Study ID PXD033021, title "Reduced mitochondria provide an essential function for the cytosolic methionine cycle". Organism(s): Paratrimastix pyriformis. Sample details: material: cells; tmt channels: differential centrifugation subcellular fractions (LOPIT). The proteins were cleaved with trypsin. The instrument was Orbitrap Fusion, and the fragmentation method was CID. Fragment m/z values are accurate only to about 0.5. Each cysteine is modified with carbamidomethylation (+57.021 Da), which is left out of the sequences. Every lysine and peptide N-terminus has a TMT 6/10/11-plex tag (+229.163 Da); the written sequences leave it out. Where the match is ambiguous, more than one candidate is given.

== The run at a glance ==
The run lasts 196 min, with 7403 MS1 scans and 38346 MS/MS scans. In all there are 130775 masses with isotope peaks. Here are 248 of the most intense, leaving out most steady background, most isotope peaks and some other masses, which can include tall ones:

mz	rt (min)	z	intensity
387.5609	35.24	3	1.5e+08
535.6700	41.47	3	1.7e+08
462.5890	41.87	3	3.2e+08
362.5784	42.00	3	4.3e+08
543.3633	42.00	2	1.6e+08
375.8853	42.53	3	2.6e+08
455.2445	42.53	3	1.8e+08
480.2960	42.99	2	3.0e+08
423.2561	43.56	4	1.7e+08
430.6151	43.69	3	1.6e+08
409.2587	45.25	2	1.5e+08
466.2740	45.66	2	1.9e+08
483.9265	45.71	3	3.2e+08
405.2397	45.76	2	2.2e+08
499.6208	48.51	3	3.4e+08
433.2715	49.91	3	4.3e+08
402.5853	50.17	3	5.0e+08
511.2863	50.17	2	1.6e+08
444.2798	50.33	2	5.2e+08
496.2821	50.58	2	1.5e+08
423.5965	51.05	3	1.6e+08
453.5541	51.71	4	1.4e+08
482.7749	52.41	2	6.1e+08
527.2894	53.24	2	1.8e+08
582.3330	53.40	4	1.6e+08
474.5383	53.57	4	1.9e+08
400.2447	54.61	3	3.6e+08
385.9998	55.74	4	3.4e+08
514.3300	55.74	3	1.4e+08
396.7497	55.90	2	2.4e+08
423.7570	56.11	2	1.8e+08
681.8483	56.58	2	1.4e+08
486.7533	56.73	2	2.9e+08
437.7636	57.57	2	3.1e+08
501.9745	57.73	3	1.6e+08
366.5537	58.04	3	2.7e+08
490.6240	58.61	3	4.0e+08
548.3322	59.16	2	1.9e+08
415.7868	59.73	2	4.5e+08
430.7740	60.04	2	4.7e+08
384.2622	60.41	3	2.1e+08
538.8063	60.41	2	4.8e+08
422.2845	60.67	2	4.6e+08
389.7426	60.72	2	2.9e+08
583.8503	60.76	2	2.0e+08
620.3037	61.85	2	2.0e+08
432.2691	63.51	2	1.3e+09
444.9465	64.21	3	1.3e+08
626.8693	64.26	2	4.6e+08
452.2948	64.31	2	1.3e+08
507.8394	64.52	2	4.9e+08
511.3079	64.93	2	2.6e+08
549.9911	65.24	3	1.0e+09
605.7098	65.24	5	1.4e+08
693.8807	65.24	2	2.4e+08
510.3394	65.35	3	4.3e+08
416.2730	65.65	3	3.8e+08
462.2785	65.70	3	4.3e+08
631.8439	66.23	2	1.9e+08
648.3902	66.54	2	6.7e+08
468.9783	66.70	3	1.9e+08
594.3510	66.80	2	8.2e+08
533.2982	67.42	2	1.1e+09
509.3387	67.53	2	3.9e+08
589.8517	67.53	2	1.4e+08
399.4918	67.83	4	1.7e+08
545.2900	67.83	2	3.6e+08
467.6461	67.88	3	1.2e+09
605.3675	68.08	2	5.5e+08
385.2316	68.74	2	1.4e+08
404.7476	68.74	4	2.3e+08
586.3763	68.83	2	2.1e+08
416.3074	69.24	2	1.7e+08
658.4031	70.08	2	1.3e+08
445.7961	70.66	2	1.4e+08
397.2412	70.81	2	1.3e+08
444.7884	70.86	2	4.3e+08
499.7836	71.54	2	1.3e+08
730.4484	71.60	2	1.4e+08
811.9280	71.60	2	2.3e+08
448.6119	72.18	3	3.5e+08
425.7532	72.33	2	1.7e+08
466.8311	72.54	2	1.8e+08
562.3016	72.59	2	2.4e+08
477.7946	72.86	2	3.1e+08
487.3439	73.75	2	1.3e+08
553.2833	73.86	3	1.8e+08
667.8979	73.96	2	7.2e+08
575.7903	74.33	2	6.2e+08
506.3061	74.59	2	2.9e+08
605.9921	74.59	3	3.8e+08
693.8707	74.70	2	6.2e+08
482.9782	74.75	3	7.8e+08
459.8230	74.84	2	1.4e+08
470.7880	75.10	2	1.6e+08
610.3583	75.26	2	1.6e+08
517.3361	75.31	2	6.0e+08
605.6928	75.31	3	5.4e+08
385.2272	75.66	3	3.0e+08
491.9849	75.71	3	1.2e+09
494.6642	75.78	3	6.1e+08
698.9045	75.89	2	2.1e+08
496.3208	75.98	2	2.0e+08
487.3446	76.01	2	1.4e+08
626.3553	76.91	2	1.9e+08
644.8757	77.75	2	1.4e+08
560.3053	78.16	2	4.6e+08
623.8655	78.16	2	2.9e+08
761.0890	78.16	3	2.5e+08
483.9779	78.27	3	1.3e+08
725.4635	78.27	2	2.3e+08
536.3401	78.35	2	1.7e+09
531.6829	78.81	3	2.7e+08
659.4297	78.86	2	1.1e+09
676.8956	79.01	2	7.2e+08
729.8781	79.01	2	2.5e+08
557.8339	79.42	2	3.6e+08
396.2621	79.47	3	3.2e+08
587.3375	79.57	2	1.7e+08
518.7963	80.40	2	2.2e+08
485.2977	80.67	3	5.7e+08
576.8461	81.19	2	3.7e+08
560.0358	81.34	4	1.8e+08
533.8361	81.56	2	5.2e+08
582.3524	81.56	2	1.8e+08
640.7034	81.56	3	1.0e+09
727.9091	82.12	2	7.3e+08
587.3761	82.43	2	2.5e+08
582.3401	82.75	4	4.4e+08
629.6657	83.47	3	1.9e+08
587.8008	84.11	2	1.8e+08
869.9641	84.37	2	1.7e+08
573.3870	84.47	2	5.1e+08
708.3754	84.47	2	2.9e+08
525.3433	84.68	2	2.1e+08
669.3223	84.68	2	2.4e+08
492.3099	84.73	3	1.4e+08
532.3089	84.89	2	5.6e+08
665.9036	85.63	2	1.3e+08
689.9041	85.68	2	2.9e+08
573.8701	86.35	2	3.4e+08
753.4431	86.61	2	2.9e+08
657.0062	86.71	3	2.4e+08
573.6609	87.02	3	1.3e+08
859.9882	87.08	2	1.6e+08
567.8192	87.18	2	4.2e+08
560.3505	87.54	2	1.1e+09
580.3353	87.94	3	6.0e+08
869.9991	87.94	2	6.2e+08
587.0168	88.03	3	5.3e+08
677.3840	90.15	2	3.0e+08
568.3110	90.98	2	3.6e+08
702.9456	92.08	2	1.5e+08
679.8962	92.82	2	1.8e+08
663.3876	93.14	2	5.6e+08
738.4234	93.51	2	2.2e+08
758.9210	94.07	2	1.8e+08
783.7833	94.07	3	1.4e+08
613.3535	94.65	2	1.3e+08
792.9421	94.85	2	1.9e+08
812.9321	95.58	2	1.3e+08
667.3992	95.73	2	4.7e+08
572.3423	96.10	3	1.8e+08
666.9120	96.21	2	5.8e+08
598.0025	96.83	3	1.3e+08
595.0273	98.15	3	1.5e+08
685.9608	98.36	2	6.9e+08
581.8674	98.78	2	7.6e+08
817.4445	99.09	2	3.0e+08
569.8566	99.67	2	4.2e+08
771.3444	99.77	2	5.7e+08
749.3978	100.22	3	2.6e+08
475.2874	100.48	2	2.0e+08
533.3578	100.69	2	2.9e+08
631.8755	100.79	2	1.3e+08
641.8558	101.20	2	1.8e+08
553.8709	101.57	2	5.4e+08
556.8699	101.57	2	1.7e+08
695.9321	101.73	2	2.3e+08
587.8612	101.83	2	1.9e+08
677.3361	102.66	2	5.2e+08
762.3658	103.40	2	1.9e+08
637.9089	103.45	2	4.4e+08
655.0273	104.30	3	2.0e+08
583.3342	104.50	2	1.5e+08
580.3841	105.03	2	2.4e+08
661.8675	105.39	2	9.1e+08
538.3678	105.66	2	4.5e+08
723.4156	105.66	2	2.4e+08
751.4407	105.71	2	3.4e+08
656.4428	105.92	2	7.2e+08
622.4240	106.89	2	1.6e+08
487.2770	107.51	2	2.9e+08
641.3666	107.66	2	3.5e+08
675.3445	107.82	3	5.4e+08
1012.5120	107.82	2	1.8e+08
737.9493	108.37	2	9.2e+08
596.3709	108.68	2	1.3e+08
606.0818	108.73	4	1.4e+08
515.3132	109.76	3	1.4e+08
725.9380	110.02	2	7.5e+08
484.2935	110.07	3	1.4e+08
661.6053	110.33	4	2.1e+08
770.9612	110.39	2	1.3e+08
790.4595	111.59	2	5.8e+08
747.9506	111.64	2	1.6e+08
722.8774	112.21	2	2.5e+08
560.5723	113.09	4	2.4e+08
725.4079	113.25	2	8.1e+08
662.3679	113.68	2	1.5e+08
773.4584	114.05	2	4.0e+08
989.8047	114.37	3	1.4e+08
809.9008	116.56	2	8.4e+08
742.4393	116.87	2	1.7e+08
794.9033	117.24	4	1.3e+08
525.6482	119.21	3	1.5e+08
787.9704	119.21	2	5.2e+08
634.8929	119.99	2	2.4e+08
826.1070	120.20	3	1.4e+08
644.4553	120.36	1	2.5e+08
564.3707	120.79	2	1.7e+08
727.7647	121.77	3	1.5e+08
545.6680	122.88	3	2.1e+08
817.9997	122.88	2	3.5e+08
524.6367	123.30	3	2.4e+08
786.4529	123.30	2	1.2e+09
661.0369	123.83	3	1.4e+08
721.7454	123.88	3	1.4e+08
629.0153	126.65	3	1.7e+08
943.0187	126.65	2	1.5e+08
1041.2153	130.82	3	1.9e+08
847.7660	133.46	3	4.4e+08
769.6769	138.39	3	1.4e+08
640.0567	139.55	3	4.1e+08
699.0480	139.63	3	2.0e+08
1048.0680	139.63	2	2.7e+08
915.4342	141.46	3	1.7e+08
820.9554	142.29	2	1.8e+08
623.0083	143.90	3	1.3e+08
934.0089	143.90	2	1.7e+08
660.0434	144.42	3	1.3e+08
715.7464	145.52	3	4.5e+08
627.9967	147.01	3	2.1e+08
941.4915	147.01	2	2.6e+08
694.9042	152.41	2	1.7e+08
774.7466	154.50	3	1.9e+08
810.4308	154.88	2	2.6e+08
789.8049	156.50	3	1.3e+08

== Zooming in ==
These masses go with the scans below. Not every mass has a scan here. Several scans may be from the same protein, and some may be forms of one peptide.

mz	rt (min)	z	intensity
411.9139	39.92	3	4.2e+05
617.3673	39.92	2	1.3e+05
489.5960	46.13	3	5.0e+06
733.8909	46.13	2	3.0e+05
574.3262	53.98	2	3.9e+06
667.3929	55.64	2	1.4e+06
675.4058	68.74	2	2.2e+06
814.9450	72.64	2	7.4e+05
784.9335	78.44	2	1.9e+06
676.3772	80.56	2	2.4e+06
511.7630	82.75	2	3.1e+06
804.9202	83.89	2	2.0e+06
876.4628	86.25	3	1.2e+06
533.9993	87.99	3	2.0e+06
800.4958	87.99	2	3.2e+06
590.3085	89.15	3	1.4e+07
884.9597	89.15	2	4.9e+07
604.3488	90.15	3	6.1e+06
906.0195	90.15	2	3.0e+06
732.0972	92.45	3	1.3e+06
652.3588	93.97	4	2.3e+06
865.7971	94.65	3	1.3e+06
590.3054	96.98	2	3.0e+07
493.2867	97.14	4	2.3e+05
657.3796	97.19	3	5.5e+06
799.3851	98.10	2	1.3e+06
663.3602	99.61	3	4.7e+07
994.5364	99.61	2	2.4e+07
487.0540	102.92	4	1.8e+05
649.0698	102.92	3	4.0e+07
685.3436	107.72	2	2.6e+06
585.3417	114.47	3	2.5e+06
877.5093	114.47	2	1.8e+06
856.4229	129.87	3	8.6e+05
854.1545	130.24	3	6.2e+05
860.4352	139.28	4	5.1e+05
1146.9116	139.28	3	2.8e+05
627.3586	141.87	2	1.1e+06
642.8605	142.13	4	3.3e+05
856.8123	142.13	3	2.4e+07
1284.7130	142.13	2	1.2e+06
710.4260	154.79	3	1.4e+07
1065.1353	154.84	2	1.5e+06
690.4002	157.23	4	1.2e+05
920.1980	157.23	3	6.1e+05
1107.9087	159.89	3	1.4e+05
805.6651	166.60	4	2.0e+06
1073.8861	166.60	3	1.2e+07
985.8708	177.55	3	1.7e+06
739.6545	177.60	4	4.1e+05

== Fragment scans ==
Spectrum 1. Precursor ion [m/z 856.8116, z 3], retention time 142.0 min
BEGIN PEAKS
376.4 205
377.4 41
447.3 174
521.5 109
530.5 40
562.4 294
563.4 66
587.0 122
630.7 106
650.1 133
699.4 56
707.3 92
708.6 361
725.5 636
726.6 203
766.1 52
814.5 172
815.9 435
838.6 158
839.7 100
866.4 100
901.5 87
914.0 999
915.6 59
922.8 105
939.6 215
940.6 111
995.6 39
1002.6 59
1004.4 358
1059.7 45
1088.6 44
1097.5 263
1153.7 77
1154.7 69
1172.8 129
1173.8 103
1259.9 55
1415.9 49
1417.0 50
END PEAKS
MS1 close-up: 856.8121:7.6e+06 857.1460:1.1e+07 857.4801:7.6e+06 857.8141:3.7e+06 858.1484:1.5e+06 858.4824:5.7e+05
Candidates:
1. VLASDVSTGLSGVDVTLYDAK | confident, 99%
Labelled peaks:
376.4 y1
447.3 y2
562.4 y3
725.5 y4
838.6 y5
939.6 y6
1153.7 y8
814.5 b6
901.5 b7
1002.6 b8
1059.7 b9
530.5 b9++
1172.8 b10
587.0 b10++
1259.9 b11
630.7 b11++
1415.9 b13
708.6 b13++
766.1 b14++
815.9 b15++
866.4 b16++
922.8 b17++
1004.4 b18++
1097.5 b20++
650.1 b12-H2O++
914.0 b17-H2O++
377.4 y1 isotope
563.4 y3 isotope
726.6 y4 isotope
839.7 y5 isotope
940.6 y6 isotope
1154.7 y8 isotope
1173.8 b10 isotope
1417.0 b13 isotope

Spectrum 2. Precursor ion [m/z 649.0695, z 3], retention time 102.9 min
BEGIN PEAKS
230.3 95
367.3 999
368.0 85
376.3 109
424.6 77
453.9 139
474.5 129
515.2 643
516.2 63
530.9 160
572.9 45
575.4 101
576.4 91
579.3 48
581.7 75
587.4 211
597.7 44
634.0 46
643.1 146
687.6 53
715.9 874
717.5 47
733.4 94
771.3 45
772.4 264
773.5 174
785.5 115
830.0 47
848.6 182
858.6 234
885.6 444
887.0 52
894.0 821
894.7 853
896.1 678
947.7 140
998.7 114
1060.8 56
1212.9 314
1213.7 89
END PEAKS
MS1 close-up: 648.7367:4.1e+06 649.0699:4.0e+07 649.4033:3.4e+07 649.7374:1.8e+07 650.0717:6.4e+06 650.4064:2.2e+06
Candidates:
1. GLDGAEILVDKK | confident, 99%
Labelled peaks:
376.3 y1
733.4 y2
367.3 y2++
848.6 y3
947.7 y4
474.5 y4++
1060.8 y5
530.9 y5++
587.4 y6++
687.6 y8++
715.9 y9++
830.0 y11++
515.2 b3
772.4 b6
885.6 b7
998.7 b8
1212.9 b10
785.5 b11++
516.2 b3 isotope
1213.7 b10 isotope

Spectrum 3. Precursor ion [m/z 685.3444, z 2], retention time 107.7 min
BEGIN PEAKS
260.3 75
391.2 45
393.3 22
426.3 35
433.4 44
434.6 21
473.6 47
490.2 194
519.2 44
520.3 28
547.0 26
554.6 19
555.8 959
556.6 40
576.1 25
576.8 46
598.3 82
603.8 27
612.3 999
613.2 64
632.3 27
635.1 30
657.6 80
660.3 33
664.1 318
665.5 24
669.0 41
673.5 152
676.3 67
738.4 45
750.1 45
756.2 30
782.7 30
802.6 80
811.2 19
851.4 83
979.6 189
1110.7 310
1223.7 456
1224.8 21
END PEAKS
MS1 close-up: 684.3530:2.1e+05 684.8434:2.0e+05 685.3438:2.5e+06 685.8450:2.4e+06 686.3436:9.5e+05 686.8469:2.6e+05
Candidates:
1. YCGQLQMIQ | confident, 99%
Labelled peaks:
260.3 y2
391.2 y3
519.2 y4
632.3 y5
393.3 b1
738.4 b4
851.4 b5
979.6 b6
1110.7 b7
1223.7 b8
676.3 precursor-H2O++
1224.8 b8 isotope

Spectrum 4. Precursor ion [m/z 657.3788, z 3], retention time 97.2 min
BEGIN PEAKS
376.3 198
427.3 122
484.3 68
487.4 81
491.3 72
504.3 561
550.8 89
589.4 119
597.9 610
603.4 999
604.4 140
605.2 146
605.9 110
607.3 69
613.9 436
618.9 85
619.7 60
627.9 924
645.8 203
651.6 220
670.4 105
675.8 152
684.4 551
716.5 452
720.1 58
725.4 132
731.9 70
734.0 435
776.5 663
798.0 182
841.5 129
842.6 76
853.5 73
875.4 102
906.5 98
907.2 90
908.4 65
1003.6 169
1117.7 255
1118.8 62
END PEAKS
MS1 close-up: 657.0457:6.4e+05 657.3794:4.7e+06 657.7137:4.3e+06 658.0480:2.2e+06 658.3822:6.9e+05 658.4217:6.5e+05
Candidates:
1. GFGIGDVQNHLVQK | confident, 99%
Labelled peaks:
376.3 y1
504.3 y2
603.4 y3
716.5 y4
853.5 y5
427.3 y5++
484.3 y6++
597.9 y8++
491.3 b3
776.5 b6
875.4 b7
1003.6 b8
1117.7 b9
627.9 b10++
734.0 b12++
798.0 b13++
487.4 y2-NH3
618.9 b10-H2O++
651.6 precursor-H2O+++
1118.8 b9 isotope

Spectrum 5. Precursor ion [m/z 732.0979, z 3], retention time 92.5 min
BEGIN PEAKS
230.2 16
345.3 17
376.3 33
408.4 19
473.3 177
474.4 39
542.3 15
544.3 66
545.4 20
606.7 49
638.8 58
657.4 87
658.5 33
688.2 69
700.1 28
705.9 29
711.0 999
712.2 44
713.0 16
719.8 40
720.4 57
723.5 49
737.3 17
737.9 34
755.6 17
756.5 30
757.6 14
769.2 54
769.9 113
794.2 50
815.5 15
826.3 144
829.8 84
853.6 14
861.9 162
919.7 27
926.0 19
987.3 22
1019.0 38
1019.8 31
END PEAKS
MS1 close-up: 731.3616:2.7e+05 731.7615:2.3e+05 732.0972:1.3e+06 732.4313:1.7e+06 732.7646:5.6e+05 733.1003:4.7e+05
Candidates:
1. DLKPSM[Oxidation]EYVIAPK | confident, 99%
Labelled peaks:
376.3 y1
473.3 y2
544.3 y3
657.4 y4
756.5 y5
919.7 y6
815.5 b3
638.8 b7++
769.9 b9++
826.3 b10++
861.9 b11++
711.0 b8-H2O++
474.4 y2 isotope
545.4 y3 isotope
658.5 y4 isotope
757.6 y5 isotope

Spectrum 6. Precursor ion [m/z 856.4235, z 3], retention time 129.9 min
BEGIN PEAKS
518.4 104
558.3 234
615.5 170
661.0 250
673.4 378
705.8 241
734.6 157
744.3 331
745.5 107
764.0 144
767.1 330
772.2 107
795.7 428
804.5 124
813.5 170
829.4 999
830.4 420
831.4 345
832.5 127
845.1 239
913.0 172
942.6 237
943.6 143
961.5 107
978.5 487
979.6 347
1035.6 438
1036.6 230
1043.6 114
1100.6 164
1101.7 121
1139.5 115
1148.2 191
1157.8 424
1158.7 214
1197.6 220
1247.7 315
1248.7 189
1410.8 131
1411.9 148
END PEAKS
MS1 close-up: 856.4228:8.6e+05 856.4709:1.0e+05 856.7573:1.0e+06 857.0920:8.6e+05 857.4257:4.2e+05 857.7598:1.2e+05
Candidates:
1. WVNDSFGPDYGGTIGVDFHVR | confident, 99%
Labelled peaks:
558.3 y4
673.4 y5
829.4 y7
942.6 y8
1043.6 y9
1100.6 y10
1157.8 y11
661.0 y12++
767.1 y14++
795.7 y15++
744.3 b4
978.5 b6
1035.6 b7
518.4 b7++
1247.7 b9
705.8 b10++
734.6 b11++
1197.6 b20++
804.5 b13-H2O++
813.5 b5-H2O or b13++
745.5 b4 isotope
830.4 y7 isotope
943.6 y8 isotope
979.6 b6 isotope
1036.6 b7 isotope
1101.7 y10 isotope
1158.7 y11 isotope
1248.7 b9 isotope

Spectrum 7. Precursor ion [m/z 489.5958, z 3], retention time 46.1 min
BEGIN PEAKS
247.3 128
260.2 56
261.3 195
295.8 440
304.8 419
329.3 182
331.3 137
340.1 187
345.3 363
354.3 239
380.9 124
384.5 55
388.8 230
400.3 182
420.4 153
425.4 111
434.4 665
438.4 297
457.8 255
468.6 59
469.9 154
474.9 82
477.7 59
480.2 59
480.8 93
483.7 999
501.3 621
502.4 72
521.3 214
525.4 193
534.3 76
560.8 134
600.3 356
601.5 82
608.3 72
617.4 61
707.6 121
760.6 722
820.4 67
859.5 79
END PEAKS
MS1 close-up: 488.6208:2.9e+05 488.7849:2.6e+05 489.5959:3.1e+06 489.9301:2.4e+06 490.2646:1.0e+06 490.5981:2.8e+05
Candidates:
1. GPHSVCVTAPGR | confident, 99%
Labelled peaks:
329.3 y3
400.3 y4
501.3 y5
600.3 y6
760.6 y7
380.9 y7++
859.5 y8
384.5 b2
521.3 b3
261.3 b3++
608.3 b4
304.8 b4++
707.6 b5
354.3 b5++
434.4 b6++
534.3 b8++
425.4 b6-H2O++
474.9 b7-H2O++
525.4 b8-H2O++
560.8 b9-H2O++
502.4 y5 isotope
601.5 y6 isotope

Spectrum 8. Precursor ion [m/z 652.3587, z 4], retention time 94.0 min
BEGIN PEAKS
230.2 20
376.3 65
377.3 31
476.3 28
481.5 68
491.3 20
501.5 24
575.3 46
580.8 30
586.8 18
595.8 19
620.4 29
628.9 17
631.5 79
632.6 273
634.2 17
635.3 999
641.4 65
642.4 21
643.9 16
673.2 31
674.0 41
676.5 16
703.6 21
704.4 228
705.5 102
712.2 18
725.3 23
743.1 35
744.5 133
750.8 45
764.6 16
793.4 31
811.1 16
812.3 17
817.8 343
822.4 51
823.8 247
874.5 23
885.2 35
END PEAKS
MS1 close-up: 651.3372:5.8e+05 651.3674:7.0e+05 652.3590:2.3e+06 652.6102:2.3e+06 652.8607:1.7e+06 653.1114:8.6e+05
Candidates:
1. FVVETRPTADRPWPAYDK | confident, 99%
Labelled peaks:
376.3 y1
491.3 y2
725.3 y4
822.4 y5
631.5 y8++
823.8 y12++
635.3 y14+++
476.3 b2
575.3 b3
704.4 b4
481.5 b6++
744.5 b17+++ or y17+++
705.5 b4 isotope

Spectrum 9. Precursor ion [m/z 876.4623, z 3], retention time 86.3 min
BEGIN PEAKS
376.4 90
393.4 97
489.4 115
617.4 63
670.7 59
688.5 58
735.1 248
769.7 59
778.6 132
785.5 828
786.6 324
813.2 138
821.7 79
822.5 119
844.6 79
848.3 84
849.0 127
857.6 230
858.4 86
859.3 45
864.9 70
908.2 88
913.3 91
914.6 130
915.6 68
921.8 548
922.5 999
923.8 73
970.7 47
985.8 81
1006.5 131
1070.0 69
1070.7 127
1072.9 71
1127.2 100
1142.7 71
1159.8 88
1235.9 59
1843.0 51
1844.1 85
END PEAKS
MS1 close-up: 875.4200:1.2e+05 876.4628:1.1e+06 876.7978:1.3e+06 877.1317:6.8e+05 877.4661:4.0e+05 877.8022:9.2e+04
Candidates:
1. DRPSYYINTESSAEPAQLK | confident, 99%
Labelled peaks:
376.4 y1
489.4 y2
617.4 y3
688.5 y4
785.5 y5
393.4 y5++
914.6 y6
985.8 y7
1072.9 y8
1159.8 y9
735.1 b10++
778.6 b11++
857.6 b13++
1843.0 b14
921.8 b14++
970.7 b15++
1070.0 b17++
769.7 b11-H2O++
813.2 b12-H2O++
848.3 b5 or b13-H2O++
786.6 y5 isotope
915.6 y6 isotope

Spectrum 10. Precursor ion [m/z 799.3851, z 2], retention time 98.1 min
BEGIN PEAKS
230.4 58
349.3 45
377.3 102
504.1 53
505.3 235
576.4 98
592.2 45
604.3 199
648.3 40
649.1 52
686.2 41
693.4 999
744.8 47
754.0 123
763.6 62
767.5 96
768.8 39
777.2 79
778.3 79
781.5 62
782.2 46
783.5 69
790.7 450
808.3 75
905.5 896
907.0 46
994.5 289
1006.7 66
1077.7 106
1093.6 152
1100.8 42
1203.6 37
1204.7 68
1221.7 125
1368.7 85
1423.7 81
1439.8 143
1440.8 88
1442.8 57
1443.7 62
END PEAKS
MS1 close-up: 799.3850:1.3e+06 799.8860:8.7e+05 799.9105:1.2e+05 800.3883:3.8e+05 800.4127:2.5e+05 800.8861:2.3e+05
Candidates:
1. FQVWDTAGCER | confident, 99%
Labelled peaks:
592.2 y5
693.4 y6
808.3 y7
994.5 y8
1093.6 y9
1221.7 y10
377.3 b1
505.3 b2
604.3 b3
905.5 b5
1006.7 b6
1077.7 b7
1423.7 b10
504.1 y4-NH3
1203.6 y10-H2O
1204.7 y10-NH3
349.3 a1
576.4 a3
790.7 precursor-H2O++

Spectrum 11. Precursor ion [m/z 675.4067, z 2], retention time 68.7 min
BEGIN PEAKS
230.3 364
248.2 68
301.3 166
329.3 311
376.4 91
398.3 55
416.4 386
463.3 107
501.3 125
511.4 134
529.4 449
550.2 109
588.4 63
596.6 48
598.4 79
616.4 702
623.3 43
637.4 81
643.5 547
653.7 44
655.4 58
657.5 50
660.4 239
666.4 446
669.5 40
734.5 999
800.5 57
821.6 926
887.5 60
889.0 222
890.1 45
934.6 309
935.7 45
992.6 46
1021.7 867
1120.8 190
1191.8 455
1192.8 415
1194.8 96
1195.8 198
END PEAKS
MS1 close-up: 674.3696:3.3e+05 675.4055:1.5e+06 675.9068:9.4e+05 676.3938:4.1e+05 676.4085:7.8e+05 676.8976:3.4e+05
Candidates:
1. VSISPSSSK | confident, 99%
Labelled peaks:
376.4 y1
463.3 y2
550.2 y3
637.4 y4
734.5 y5
821.6 y6
934.6 y7
1021.7 y8
329.3 b1
416.4 b2
529.4 b3
616.4 b4
800.5 b6
887.5 b7
398.3 b2-H2O
511.4 b3-H2O
598.4 b4-H2O
301.3 a1
501.3 a3
588.4 a4
666.4 precursor-H2O++
935.7 y7 isotope

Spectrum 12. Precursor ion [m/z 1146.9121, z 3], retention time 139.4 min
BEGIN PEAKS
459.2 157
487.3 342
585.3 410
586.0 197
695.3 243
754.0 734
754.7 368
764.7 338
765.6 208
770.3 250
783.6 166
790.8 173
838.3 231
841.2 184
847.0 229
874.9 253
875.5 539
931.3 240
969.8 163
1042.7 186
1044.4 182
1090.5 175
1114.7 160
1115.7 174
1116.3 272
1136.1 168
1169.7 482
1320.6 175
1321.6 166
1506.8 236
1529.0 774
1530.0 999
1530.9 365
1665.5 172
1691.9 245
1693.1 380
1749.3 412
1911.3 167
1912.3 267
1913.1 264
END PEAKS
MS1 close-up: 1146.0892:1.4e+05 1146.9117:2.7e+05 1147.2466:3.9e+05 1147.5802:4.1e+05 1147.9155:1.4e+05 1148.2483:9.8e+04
Candidates:
1. TGVPADCIYNWALGYPFDPTTSHQAAK | probable, 90%
Labelled peaks:
783.6 y5
1169.7 y9
585.3 y9++
1529.0 y12
1691.9 y13
931.3 y15++
487.3 b3
770.3 b6
1320.6 b10
1506.8 b11
754.0 b11++
459.2 a3
874.9 y14++ or b14++
1321.6 b10 isotope

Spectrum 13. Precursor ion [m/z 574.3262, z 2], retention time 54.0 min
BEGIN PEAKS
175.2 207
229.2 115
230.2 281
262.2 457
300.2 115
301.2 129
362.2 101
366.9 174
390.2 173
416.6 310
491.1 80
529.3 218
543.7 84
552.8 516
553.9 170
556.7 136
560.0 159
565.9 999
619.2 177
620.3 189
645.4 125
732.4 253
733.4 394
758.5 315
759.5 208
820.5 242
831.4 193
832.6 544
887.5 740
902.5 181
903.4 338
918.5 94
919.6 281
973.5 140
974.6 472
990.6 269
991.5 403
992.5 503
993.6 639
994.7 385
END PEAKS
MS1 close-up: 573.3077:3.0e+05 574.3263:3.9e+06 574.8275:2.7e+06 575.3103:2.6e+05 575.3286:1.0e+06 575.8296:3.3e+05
Candidates:
1. CTQLVAAR | confident, 99%
Labelled peaks:
175.2 y1
529.3 y5
758.5 y7
390.2 b1
491.1 b2
619.2 b3
732.4 b4
831.4 b5
902.5 b6
973.5 b7
229.2 y2-NH3
300.2 y3-NH3
362.2 a1

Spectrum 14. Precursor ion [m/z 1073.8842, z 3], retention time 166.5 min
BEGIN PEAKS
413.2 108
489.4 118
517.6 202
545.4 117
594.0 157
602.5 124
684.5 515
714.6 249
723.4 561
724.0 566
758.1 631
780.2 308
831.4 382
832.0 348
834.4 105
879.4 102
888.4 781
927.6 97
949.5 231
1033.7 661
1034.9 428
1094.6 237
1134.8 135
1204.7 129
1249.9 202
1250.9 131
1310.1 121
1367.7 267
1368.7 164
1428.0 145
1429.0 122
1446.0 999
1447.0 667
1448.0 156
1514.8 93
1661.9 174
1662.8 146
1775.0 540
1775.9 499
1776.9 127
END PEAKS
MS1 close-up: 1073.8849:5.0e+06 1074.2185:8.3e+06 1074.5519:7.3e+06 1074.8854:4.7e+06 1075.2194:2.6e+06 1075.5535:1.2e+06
Candidates:
1. ESVECDPTGYFFLPVDTPGNYILK | confident, 99%
Labelled peaks:
489.4 y2
602.5 y3
1033.7 y7
517.6 y7++
1134.8 y8
1249.9 y9
1446.0 y11
723.4 y11++
780.2 y12++
545.4 b3
834.4 b5
949.5 b6
1204.7 b9
1367.7 b10
684.5 b10++
1514.8 b11
758.1 b11++
1661.9 b12
831.4 b12++
1775.0 b13
888.4 b13++
1428.0 y11-H2O
1250.9 y9 isotope
1368.7 b10 isotope
1429.0 y11-H2O isotope
1447.0 y11 isotope
1662.8 b12 isotope
1775.9 b13 isotope

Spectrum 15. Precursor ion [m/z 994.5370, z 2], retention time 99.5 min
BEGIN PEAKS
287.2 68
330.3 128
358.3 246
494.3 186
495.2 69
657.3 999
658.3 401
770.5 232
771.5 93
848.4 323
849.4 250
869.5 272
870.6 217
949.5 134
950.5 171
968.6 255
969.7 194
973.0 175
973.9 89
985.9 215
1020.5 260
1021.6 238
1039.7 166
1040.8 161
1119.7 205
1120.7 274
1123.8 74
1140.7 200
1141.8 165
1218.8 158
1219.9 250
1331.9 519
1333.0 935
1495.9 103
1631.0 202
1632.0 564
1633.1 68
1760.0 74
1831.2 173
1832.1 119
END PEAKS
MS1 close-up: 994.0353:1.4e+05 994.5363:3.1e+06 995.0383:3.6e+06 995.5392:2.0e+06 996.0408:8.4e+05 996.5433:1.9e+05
Candidates:
1. GAPSDIVVATPAGEGVYR | confident, 99%
Labelled peaks:
494.3 y4
848.4 y8
949.5 y9
1020.5 y10
1119.7 y11
1218.8 y12
1331.9 y13
1631.0 y16
287.2 b1
358.3 b2
657.3 b5
770.5 b6
869.5 b7
968.6 b8
1039.7 b9
1140.7 b10
950.5 b8-H2O
1123.8 b10-NH3
330.3 a2
985.9 precursor-H2O++
495.2 y4 isotope
658.3 b5 isotope
771.5 b6 isotope
969.7 b8 isotope
1141.8 b10 isotope

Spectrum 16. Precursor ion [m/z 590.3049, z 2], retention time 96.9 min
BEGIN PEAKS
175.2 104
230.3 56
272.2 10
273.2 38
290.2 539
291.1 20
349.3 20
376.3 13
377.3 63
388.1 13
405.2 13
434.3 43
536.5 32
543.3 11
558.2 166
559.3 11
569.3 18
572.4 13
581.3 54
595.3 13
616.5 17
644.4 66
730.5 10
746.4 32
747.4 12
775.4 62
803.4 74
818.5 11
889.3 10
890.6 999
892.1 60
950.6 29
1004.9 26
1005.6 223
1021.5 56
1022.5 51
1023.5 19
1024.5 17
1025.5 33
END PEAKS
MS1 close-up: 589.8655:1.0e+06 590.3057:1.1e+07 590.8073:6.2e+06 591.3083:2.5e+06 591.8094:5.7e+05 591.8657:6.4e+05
Candidates:
1. FGPLMDDR | confident, 99%
Labelled peaks:
175.2 y1
290.2 y2
405.2 y3
746.4 y6
803.4 y7
377.3 b1
434.3 b2
644.4 b4
775.4 b5
890.6 b6
1005.6 b7
273.2 y2-NH3
349.3 a1
581.3 precursor-H2O++
747.4 y6 isotope

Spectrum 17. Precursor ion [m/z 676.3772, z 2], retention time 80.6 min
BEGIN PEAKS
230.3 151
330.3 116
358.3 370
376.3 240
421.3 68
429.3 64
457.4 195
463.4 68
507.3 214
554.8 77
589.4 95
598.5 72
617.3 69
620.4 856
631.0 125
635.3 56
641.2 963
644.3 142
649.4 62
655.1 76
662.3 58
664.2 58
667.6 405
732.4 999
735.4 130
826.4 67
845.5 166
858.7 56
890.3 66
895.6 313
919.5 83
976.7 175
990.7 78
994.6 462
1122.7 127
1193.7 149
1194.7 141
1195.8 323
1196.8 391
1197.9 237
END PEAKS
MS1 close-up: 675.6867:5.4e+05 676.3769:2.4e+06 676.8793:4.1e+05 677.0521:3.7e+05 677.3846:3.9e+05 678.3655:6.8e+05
Candidates:
1. QVCDIMK | confident, 99%
Labelled peaks:
376.3 y1
507.3 y2
620.4 y3
735.4 y4
895.6 y5
994.6 y6
358.3 b1
457.4 b2
617.3 b3
732.4 b4
845.5 b5
976.7 b6
330.3 a1
429.3 a2
589.4 a3
667.6 precursor-H2O++

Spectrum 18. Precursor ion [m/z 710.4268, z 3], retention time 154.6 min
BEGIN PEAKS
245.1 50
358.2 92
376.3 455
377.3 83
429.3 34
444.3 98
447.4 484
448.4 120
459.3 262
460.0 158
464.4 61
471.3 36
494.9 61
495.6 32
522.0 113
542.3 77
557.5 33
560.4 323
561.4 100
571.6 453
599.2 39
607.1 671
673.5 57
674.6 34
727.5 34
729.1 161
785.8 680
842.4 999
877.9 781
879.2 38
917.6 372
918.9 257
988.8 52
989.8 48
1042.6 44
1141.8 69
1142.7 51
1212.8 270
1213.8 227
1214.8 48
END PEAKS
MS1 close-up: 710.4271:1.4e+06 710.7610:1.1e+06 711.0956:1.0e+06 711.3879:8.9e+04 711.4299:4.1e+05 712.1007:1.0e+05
Candidates:
1. TIPSVAEDVAPFLIAK | confident, 99%
Labelled peaks:
376.3 y1
447.4 y2
560.4 y3
673.5 y4
917.6 y6
459.3 y6++
988.8 y7
494.9 y7++
444.3 b2
727.5 b5
464.4 b7++
1042.6 b8
522.0 b8++
1141.8 b9
571.6 b9++
1212.8 b10
607.1 b10++
729.1 b12++
785.8 b13++
842.4 b14++
877.9 b15++
358.2 y1-H2O
429.3 y2-H2O
542.3 y3-H2O
377.3 y1 isotope
448.4 y2 isotope
561.4 y3 isotope
1142.7 b9 isotope
1213.8 b10 isotope

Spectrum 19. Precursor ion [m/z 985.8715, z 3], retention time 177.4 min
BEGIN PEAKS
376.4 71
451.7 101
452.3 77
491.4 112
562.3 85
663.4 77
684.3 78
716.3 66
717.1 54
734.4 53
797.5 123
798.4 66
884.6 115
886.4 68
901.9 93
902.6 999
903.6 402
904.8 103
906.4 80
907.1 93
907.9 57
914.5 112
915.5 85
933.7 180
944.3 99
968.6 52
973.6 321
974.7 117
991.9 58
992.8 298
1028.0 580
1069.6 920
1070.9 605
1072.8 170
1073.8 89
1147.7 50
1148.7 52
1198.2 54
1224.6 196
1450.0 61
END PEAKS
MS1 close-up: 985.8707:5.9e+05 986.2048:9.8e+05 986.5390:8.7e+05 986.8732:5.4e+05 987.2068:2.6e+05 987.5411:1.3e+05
Candidates:
1. DMGLLFYPPSVSFSLVAPAATADK | probable, 90%
Labelled peaks:
376.4 y1
491.4 y2
562.3 y3
663.4 y4
734.4 y5
902.6 y7
451.7 y7++
973.6 y8
1072.8 y9
944.3 y17++
1069.6 b7
1450.0 b11
1028.0 b17++
884.6 y7-H2O
1148.7 b8-H2O
933.7 b15-H2O++
903.6 y7 isotope
974.7 y8 isotope
1073.8 y9 isotope

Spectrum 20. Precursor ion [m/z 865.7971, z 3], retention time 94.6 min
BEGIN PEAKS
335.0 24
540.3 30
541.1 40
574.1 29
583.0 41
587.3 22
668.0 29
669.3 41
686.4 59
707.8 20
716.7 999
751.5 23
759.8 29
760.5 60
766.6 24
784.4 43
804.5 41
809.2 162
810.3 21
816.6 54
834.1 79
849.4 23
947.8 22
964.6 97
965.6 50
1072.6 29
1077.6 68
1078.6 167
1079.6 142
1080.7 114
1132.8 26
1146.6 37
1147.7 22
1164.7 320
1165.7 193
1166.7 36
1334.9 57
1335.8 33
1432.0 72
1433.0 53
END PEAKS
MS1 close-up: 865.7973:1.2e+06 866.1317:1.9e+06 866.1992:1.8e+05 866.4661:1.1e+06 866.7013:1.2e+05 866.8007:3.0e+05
Candidates:
1. AGGATVYDISPPSAPITVQHASAR | probable, 90%
Labelled peaks:
669.3 y6
1334.9 y13
668.0 y13++
1432.0 y14
716.7 y14++
816.6 y16++
587.3 b5
686.4 b6
849.4 b7
1077.6 b9
1164.7 b10
1146.6 b10-H2O
964.6 b8 or y9-H2O
1147.7 b10-H2O isotope
1165.7 b10 isotope
1335.8 y13 isotope
1433.0 y14 isotope

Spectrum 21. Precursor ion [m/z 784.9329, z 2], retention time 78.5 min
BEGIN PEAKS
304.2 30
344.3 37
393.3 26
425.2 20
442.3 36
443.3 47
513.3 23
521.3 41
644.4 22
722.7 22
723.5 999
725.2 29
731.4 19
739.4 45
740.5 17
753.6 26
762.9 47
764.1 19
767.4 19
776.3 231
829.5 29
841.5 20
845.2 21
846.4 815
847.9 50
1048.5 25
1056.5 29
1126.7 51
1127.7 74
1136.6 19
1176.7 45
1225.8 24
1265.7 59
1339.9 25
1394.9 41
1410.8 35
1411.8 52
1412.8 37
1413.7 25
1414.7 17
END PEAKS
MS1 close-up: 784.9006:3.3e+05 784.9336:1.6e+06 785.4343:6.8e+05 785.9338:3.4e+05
Candidates:
1. NVSNSDPLAPVAR | confident, 99%
Labelled peaks:
442.3 y4
723.5 y7
1126.7 y11
1225.8 y12
344.3 b1
443.3 b2
644.4 b4
731.4 b5
846.4 b6
1056.5 b8
1127.7 b9
1394.9 b12
829.5 b6-NH3
776.3 precursor-H2O++

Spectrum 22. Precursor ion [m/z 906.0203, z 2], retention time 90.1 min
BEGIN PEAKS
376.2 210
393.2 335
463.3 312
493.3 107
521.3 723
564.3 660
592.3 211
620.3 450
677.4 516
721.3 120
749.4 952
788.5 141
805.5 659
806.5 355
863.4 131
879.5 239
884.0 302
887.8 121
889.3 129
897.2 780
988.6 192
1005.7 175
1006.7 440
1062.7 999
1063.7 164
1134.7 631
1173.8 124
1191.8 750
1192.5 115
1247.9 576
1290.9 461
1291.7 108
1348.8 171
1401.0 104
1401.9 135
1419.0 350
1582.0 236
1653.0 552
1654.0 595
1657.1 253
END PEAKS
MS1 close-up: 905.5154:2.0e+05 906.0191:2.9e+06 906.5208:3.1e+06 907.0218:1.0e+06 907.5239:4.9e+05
Candidates:
1. YQVEGTVQITSK | confident, 99%
Labelled peaks:
376.2 y1
463.3 y2
564.3 y3
677.4 y4
805.5 y5
1005.7 y7
1062.7 y8
1191.8 y9
1290.9 y10
1419.0 y11
393.2 b1
521.3 b2
620.3 b3
749.4 b4
1006.7 b7
1134.7 b8
1247.9 b9
1348.8 b10
1173.8 y9-H2O
1401.0 y11-H2O
1401.9 y11-NH3
889.3 b6-H2O
493.3 a2
592.3 a3
721.3 a4
879.5 a6
788.5 b5-H2O or y5-NH3
988.6 b7-H2O or y7-NH3
897.2 precursor-H2O++
1063.7 y8 isotope

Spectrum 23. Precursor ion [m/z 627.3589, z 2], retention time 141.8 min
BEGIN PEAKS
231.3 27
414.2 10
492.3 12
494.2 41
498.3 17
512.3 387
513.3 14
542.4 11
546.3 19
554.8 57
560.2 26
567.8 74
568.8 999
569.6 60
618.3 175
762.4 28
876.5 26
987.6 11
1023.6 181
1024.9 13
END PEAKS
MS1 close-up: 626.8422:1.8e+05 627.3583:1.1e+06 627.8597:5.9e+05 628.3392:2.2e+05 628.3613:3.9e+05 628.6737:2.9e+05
Candidates:
1. LAQGYNFIV | confident, 99%
Labelled peaks:
231.3 y2
492.3 y4
542.4 b3
762.4 b5
876.5 b6
1023.6 b7
618.3 precursor-H2O++

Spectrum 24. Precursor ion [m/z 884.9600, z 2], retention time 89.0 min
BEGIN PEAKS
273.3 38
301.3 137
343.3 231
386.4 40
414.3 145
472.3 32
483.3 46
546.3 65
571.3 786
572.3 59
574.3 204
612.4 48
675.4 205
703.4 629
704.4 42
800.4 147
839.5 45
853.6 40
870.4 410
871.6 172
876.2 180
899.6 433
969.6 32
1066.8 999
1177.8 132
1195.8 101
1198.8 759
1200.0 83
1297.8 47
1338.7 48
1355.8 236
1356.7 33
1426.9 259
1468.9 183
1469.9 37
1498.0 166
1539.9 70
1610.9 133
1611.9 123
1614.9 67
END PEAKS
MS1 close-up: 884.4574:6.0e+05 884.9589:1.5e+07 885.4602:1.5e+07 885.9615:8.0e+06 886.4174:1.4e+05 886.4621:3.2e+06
Candidates:
1. ALCEPVPSDVEAPR | confident, 99%
Labelled peaks:
343.3 y3
472.3 y4
571.3 y5
870.4 y8
969.6 y9
1066.8 y10
1195.8 y11
1355.8 y12
1468.9 y13
301.3 b1
414.3 b2
574.3 b3
703.4 b4
800.4 b5
899.6 b6
1198.8 b9
1297.8 b10
1426.9 b11
1498.0 b12
853.6 y8-NH3
1177.8 y11-H2O
1338.7 y12-NH3
273.3 a1
386.4 a2
546.3 a3
675.4 a4
876.2 precursor-H2O++
572.3 y5 isotope
704.4 b4 isotope
1356.7 y12 isotope

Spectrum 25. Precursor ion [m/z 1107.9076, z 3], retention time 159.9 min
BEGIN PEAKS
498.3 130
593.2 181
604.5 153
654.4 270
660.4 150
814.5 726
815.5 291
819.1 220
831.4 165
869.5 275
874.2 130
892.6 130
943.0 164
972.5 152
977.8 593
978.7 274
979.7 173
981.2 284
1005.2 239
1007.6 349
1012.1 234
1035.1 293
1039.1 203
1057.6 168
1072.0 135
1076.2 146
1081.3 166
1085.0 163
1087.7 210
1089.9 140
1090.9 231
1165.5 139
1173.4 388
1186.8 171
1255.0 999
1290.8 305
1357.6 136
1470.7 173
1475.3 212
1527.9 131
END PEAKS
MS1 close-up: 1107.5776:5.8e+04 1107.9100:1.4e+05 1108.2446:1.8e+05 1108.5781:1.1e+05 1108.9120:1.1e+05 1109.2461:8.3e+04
Candidates:
1. EYAFEPNNLYFELTAGQQYPIEVK | probable, 90%
Labelled peaks:
604.5 y3
814.5 y5
977.8 y6
1290.8 y9
593.2 b3
869.5 b5
1470.7 b10
874.2 b12++
981.2 b14++
1173.4 b18++
1255.0 b19++
1087.7 y7-H2O
1007.6 b15-H2O++
815.5 y5 isotope
978.7 y6 isotope

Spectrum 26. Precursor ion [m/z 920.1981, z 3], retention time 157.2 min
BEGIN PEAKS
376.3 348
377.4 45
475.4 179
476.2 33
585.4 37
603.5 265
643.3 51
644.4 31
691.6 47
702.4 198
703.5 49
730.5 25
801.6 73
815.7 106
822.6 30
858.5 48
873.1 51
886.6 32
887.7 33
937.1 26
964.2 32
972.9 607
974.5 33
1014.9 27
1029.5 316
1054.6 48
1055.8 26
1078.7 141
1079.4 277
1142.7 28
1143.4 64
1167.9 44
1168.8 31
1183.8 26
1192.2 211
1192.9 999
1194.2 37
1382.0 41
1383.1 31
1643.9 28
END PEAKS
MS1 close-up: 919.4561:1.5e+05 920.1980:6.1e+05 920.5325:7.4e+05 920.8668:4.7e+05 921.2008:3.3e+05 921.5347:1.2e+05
Candidates:
1. SVQVSAGPVLDVDFTQALVQVK | confident, 99%
Labelled peaks:
376.3 y1
475.4 y2
603.5 y3
702.4 y4
815.7 y5
886.6 y6
643.3 b4
730.5 b5
801.6 b6
858.5 b7
1054.6 b9
1167.9 b10
1382.0 b12
691.6 b12++
1643.9 b14
822.6 b14++
873.1 b15++
937.1 b16++
972.9 b17++
1029.5 b18++
1078.7 b19++
1142.7 b20++
1192.2 b21++
585.4 y3-H2O
377.4 y1 isotope
476.2 y2 isotope
703.5 y4 isotope
1055.8 b9 isotope
1168.8 b10 isotope
1383.1 b12 isotope

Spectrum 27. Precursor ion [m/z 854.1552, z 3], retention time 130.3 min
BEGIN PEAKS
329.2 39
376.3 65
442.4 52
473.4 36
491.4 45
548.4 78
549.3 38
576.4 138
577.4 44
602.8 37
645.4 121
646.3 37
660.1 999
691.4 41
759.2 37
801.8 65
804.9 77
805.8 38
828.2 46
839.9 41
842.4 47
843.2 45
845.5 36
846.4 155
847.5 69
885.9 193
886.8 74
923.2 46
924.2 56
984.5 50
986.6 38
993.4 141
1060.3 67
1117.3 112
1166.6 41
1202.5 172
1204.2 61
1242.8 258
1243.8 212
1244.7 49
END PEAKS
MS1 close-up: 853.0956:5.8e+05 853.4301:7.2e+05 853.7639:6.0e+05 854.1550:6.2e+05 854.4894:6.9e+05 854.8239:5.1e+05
Candidates:
1. VITTSDKN[Deamidated]GFFSIDSLK | probable, 90%
Labelled peaks:
376.3 y1
576.4 y3
691.4 y4
1242.8 y9
1060.3 y15++
329.2 b1
442.4 b2
846.4 b6
660.1 b8++
993.4 b14++
577.4 y3 isotope
847.5 b6 isotope
1243.8 y9 isotope

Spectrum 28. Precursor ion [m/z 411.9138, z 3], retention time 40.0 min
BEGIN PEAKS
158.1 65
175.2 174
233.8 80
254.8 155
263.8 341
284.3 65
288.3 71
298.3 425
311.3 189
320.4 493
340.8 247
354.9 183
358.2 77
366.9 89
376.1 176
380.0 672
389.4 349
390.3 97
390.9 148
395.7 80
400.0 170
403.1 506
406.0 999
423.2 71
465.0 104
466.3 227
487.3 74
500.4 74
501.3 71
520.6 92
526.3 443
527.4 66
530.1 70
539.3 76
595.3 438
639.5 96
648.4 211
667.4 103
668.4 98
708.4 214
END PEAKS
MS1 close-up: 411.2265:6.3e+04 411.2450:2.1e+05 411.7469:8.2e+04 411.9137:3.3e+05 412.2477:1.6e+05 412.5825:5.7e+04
Candidates:
1. VHEIHTLR | confident, 99%
Labelled peaks:
175.2 y1
288.3 y2
389.4 y3
526.3 y4
263.8 y4++
639.5 y5
320.4 y5++
466.3 b2
233.8 b2++
595.3 b3
298.3 b3++
708.4 b4
354.9 b4++
423.2 b5++
158.1 y1-NH3
254.8 y4-H2O++
311.3 y5-H2O++
465.0 b6-H2O++
406.0 precursor-H2O+++
390.3 y3 isotope
527.4 y4 isotope

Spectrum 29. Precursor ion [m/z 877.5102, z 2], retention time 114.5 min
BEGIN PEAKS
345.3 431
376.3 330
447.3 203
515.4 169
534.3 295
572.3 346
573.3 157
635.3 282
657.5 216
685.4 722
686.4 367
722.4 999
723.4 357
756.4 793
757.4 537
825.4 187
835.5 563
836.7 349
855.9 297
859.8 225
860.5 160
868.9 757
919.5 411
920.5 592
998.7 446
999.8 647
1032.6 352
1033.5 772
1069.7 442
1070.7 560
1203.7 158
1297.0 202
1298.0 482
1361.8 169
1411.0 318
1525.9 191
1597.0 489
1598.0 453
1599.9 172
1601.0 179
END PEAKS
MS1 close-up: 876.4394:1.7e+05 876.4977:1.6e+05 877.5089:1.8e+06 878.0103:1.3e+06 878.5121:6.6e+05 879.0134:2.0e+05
Candidates:
1. DLGGLAYISTSAK | confident, 99%
Labelled peaks:
376.3 y1
447.3 y2
534.3 y3
635.3 y4
722.4 y5
835.5 y6
998.7 y7
1069.7 y8
345.3 b1
515.4 b3
572.3 b4
685.4 b5
756.4 b6
919.5 b7
1032.6 b8
1203.7 b10-NH3
657.5 a5
868.9 precursor-H2O++
573.3 b4 isotope
686.4 b5 isotope
723.4 y5 isotope
836.7 y6 isotope

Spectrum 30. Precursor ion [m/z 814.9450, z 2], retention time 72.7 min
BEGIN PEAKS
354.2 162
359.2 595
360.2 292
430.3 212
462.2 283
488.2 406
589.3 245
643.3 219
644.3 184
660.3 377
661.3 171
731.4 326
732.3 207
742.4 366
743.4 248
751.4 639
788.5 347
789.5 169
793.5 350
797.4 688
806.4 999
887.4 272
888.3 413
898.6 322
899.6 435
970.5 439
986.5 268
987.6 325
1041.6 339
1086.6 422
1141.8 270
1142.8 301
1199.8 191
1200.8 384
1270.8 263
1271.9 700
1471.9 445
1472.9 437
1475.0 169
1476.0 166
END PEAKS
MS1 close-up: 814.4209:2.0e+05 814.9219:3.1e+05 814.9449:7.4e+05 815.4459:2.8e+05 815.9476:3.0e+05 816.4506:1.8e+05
Candidates:
1. EETAAGVVVNPASR | confident, 99%
Labelled peaks:
430.3 y4
643.3 y6
742.4 y7
898.6 y9
1141.8 y12
1270.8 y13
359.2 b1
488.2 b2
589.3 b3
660.3 b4
731.4 b5
788.5 b6
887.4 b7
986.5 b8
1199.8 b10
661.3 b4 isotope
789.5 b6 isotope

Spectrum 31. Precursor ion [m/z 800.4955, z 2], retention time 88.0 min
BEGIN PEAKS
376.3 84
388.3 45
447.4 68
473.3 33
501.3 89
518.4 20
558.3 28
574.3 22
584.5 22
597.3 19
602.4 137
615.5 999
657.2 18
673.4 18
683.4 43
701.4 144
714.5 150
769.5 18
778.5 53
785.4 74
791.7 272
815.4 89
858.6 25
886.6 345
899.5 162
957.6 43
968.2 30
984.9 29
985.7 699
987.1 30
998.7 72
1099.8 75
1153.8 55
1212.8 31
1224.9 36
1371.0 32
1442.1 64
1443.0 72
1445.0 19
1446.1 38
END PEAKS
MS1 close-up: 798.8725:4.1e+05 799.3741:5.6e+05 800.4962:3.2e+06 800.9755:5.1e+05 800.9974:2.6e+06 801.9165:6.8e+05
Candidates:
1. GTLTVNAVPAAK | confident, 99%
Labelled peaks:
376.3 y1
447.4 y2
518.4 y3
615.5 y4
714.5 y5
785.4 y6
899.5 y7
998.7 y8
1099.8 y9
1212.8 y10
388.3 b2
501.3 b3
602.4 b4
701.4 b5
815.4 b6
886.6 b7
985.7 b8
1153.8 b10
1224.9 b11
584.5 b4-H2O
683.4 b5-H2O
473.3 a3
574.3 a4
858.6 a7
957.6 a8
791.7 precursor-H2O++

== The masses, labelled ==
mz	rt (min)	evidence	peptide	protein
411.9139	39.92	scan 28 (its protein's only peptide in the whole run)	VHEIHTLR	VASt domain-containing protein (A0ABQ8UN80) (rests on one peptide)
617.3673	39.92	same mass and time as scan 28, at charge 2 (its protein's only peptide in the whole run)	VHEIHTLR	VASt domain-containing protein (A0ABQ8UN80) (rests on one peptide)
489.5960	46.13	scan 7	GPHSVCVTAPGR	Nodal modulator 3 (A0ABQ8UQM5)
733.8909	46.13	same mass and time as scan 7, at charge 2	GPHSVCVTAPGR	Nodal modulator 3 (A0ABQ8UQM5)
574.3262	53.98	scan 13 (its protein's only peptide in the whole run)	CTQLVAAR	TRAF-type domain-containing protein (A0ABQ8U582) (rests on one peptide)
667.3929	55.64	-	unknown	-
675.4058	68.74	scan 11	VSISPSSSK	Nodal modulator 3 (A0ABQ8UQM5)
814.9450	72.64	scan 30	EETAAGVVVNPASR	Nodal modulator 3 (A0ABQ8UQM5)
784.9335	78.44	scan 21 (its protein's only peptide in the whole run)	NVSNSDPLAPVAR	Snare protein YKT6 (A0ABQ8UMY1) (rests on one peptide)
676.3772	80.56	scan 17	QVCDIMK	Ubiquitin carboxyl-terminal hydrolase 47 (A0ABQ8UT95)
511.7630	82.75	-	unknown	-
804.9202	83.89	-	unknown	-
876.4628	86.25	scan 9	DRPSYYINTESSAEPAQLK	Nodal modulator 3 (A0ABQ8UQM5)
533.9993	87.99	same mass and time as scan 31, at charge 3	GTLTVNAVPAAK	Nodal modulator 3 (A0ABQ8UQM5)
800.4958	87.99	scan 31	GTLTVNAVPAAK	Nodal modulator 3 (A0ABQ8UQM5)
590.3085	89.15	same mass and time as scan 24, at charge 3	ALCEPVPSDVEAPR	Nodal modulator 3 (A0ABQ8UQM5)
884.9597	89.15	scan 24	ALCEPVPSDVEAPR	Nodal modulator 3 (A0ABQ8UQM5)
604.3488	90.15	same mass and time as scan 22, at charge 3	YQVEGTVQITSK	Nodal modulator 3 (A0ABQ8UQM5)
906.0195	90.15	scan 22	YQVEGTVQITSK	Nodal modulator 3 (A0ABQ8UQM5)
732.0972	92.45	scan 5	DLKPSM[Oxidation]EYVIAPK	Nodal modulator 3 (A0ABQ8UQM5)
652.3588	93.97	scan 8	FVVETRPTADRPWPAYDK	Ubiquitin carboxyl-terminal hydrolase 47 (A0ABQ8UT95)
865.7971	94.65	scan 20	AGGATVYDISPPSAPITVQHASAR	Nodal modulator 3 (A0ABQ8UQM5)
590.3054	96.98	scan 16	FGPLMDDR	Nodal modulator 3 (A0ABQ8UQM5)
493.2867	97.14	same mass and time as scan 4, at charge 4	GFGIGDVQNHLVQK	Ras-related protein Rab-1A (A0ABQ8U363)
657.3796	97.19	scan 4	GFGIGDVQNHLVQK	Ras-related protein Rab-1A (A0ABQ8U363)
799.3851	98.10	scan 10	FQVWDTAGCER	Ras-related protein Rab-1A (A0ABQ8U363)
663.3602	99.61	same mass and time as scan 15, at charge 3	GAPSDIVVATPAGEGVYR	Nodal modulator 3 (A0ABQ8UQM5)
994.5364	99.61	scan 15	GAPSDIVVATPAGEGVYR	Nodal modulator 3 (A0ABQ8UQM5)
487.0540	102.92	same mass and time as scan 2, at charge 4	GLDGAEILVDKK	Nodal modulator 3 (A0ABQ8UQM5)
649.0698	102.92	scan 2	GLDGAEILVDKK	Nodal modulator 3 (A0ABQ8UQM5)
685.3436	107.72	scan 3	YCGQLQMIQ	KRT9 of Homo sapiens (or a close relative), a contaminant
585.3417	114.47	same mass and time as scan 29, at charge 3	DLGGLAYISTSAK	Ras-related protein Rab-1A (A0ABQ8U363)
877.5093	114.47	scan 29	DLGGLAYISTSAK	Ras-related protein Rab-1A (A0ABQ8U363)
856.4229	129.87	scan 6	WVNDSFGPDYGGTIGVDFHVR	Ras-related protein Rab-1A (A0ABQ8U363)
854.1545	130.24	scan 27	VITTSDKN[Deamidated]GFFSIDSLK	Nodal modulator 3 (A0ABQ8UQM5)
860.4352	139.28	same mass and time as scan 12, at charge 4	TGVPADCIYNWALGYPFDPTTSHQAAK	Ubiquitin carboxyl-terminal hydrolase 47 (A0ABQ8UT95)
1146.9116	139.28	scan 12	TGVPADCIYNWALGYPFDPTTSHQAAK	Ubiquitin carboxyl-terminal hydrolase 47 (A0ABQ8UT95)
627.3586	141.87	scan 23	LAQGYNFIV	Nodal modulator 3 (A0ABQ8UQM5)
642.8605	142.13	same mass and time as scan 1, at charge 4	VLASDVSTGLSGVDVTLYDAK	Nodal modulator 3 (A0ABQ8UQM5)
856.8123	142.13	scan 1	VLASDVSTGLSGVDVTLYDAK	Nodal modulator 3 (A0ABQ8UQM5)
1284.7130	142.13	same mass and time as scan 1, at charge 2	VLASDVSTGLSGVDVTLYDAK	Nodal modulator 3 (A0ABQ8UQM5)
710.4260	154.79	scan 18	TIPSVAEDVAPFLIAK	Nodal modulator 3 (A0ABQ8UQM5)
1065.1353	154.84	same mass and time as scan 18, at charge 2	TIPSVAEDVAPFLIAK	Nodal modulator 3 (A0ABQ8UQM5)
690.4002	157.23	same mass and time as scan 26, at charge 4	SVQVSAGPVLDVDFTQALVQVK	Nodal modulator 3 (A0ABQ8UQM5)
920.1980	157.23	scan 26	SVQVSAGPVLDVDFTQALVQVK	Nodal modulator 3 (A0ABQ8UQM5)
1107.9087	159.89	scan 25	EYAFEPNNLYFELTAGQQYPIEVK	Nodal modulator 3 (A0ABQ8UQM5)
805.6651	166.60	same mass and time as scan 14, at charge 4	ESVECDPTGYFFLPVDTPGNYILK	Nodal modulator 3 (A0ABQ8UQM5)
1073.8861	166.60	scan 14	ESVECDPTGYFFLPVDTPGNYILK	Nodal modulator 3 (A0ABQ8UQM5)
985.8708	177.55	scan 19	DMGLLFYPPSVSFSLVAPAATADK	Nodal modulator 3 (A0ABQ8UQM5)
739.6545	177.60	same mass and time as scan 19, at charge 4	DMGLLFYPPSVSFSLVAPAATADK	Nodal modulator 3 (A0ABQ8UQM5)

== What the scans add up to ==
- Scans 1, 2, 5, 7, 9, 11, 14, 15, 16, 18, 19, 20, 22, 23, 24, 25, 26, 27, 30 and 31: 20 peptides of Nodal modulator 3 (PAPYR_3891, A0ABQ8UQM5). These scans cover residues 69-92, 133-153, 243-256, 287-310, 332-360, 380-388, 451-486, 594-605, 617-635, 639-650, 664-681, 715-738, 796-803, 892-915, 964-976, 1014-1025, 1049-1064 and 1077-1085 of its 1213 residues.
- Scans 4, 6, 10 and 29: 4 peptides of Ras-related protein Rab-1A (PAPYR_11699, A0ABQ8U363). These scans cover residues 83-103, 114-124, 202-214 and 216-229 of its 239 residues.
- Scans 8, 12 and 17: 3 peptides of Ubiquitin carboxyl-terminal hydrolase 47 (PAPYR_2360, A0ABQ8UT95). These scans cover residues 527-533, 941-958 and 2135-2161 of its 2256 residues.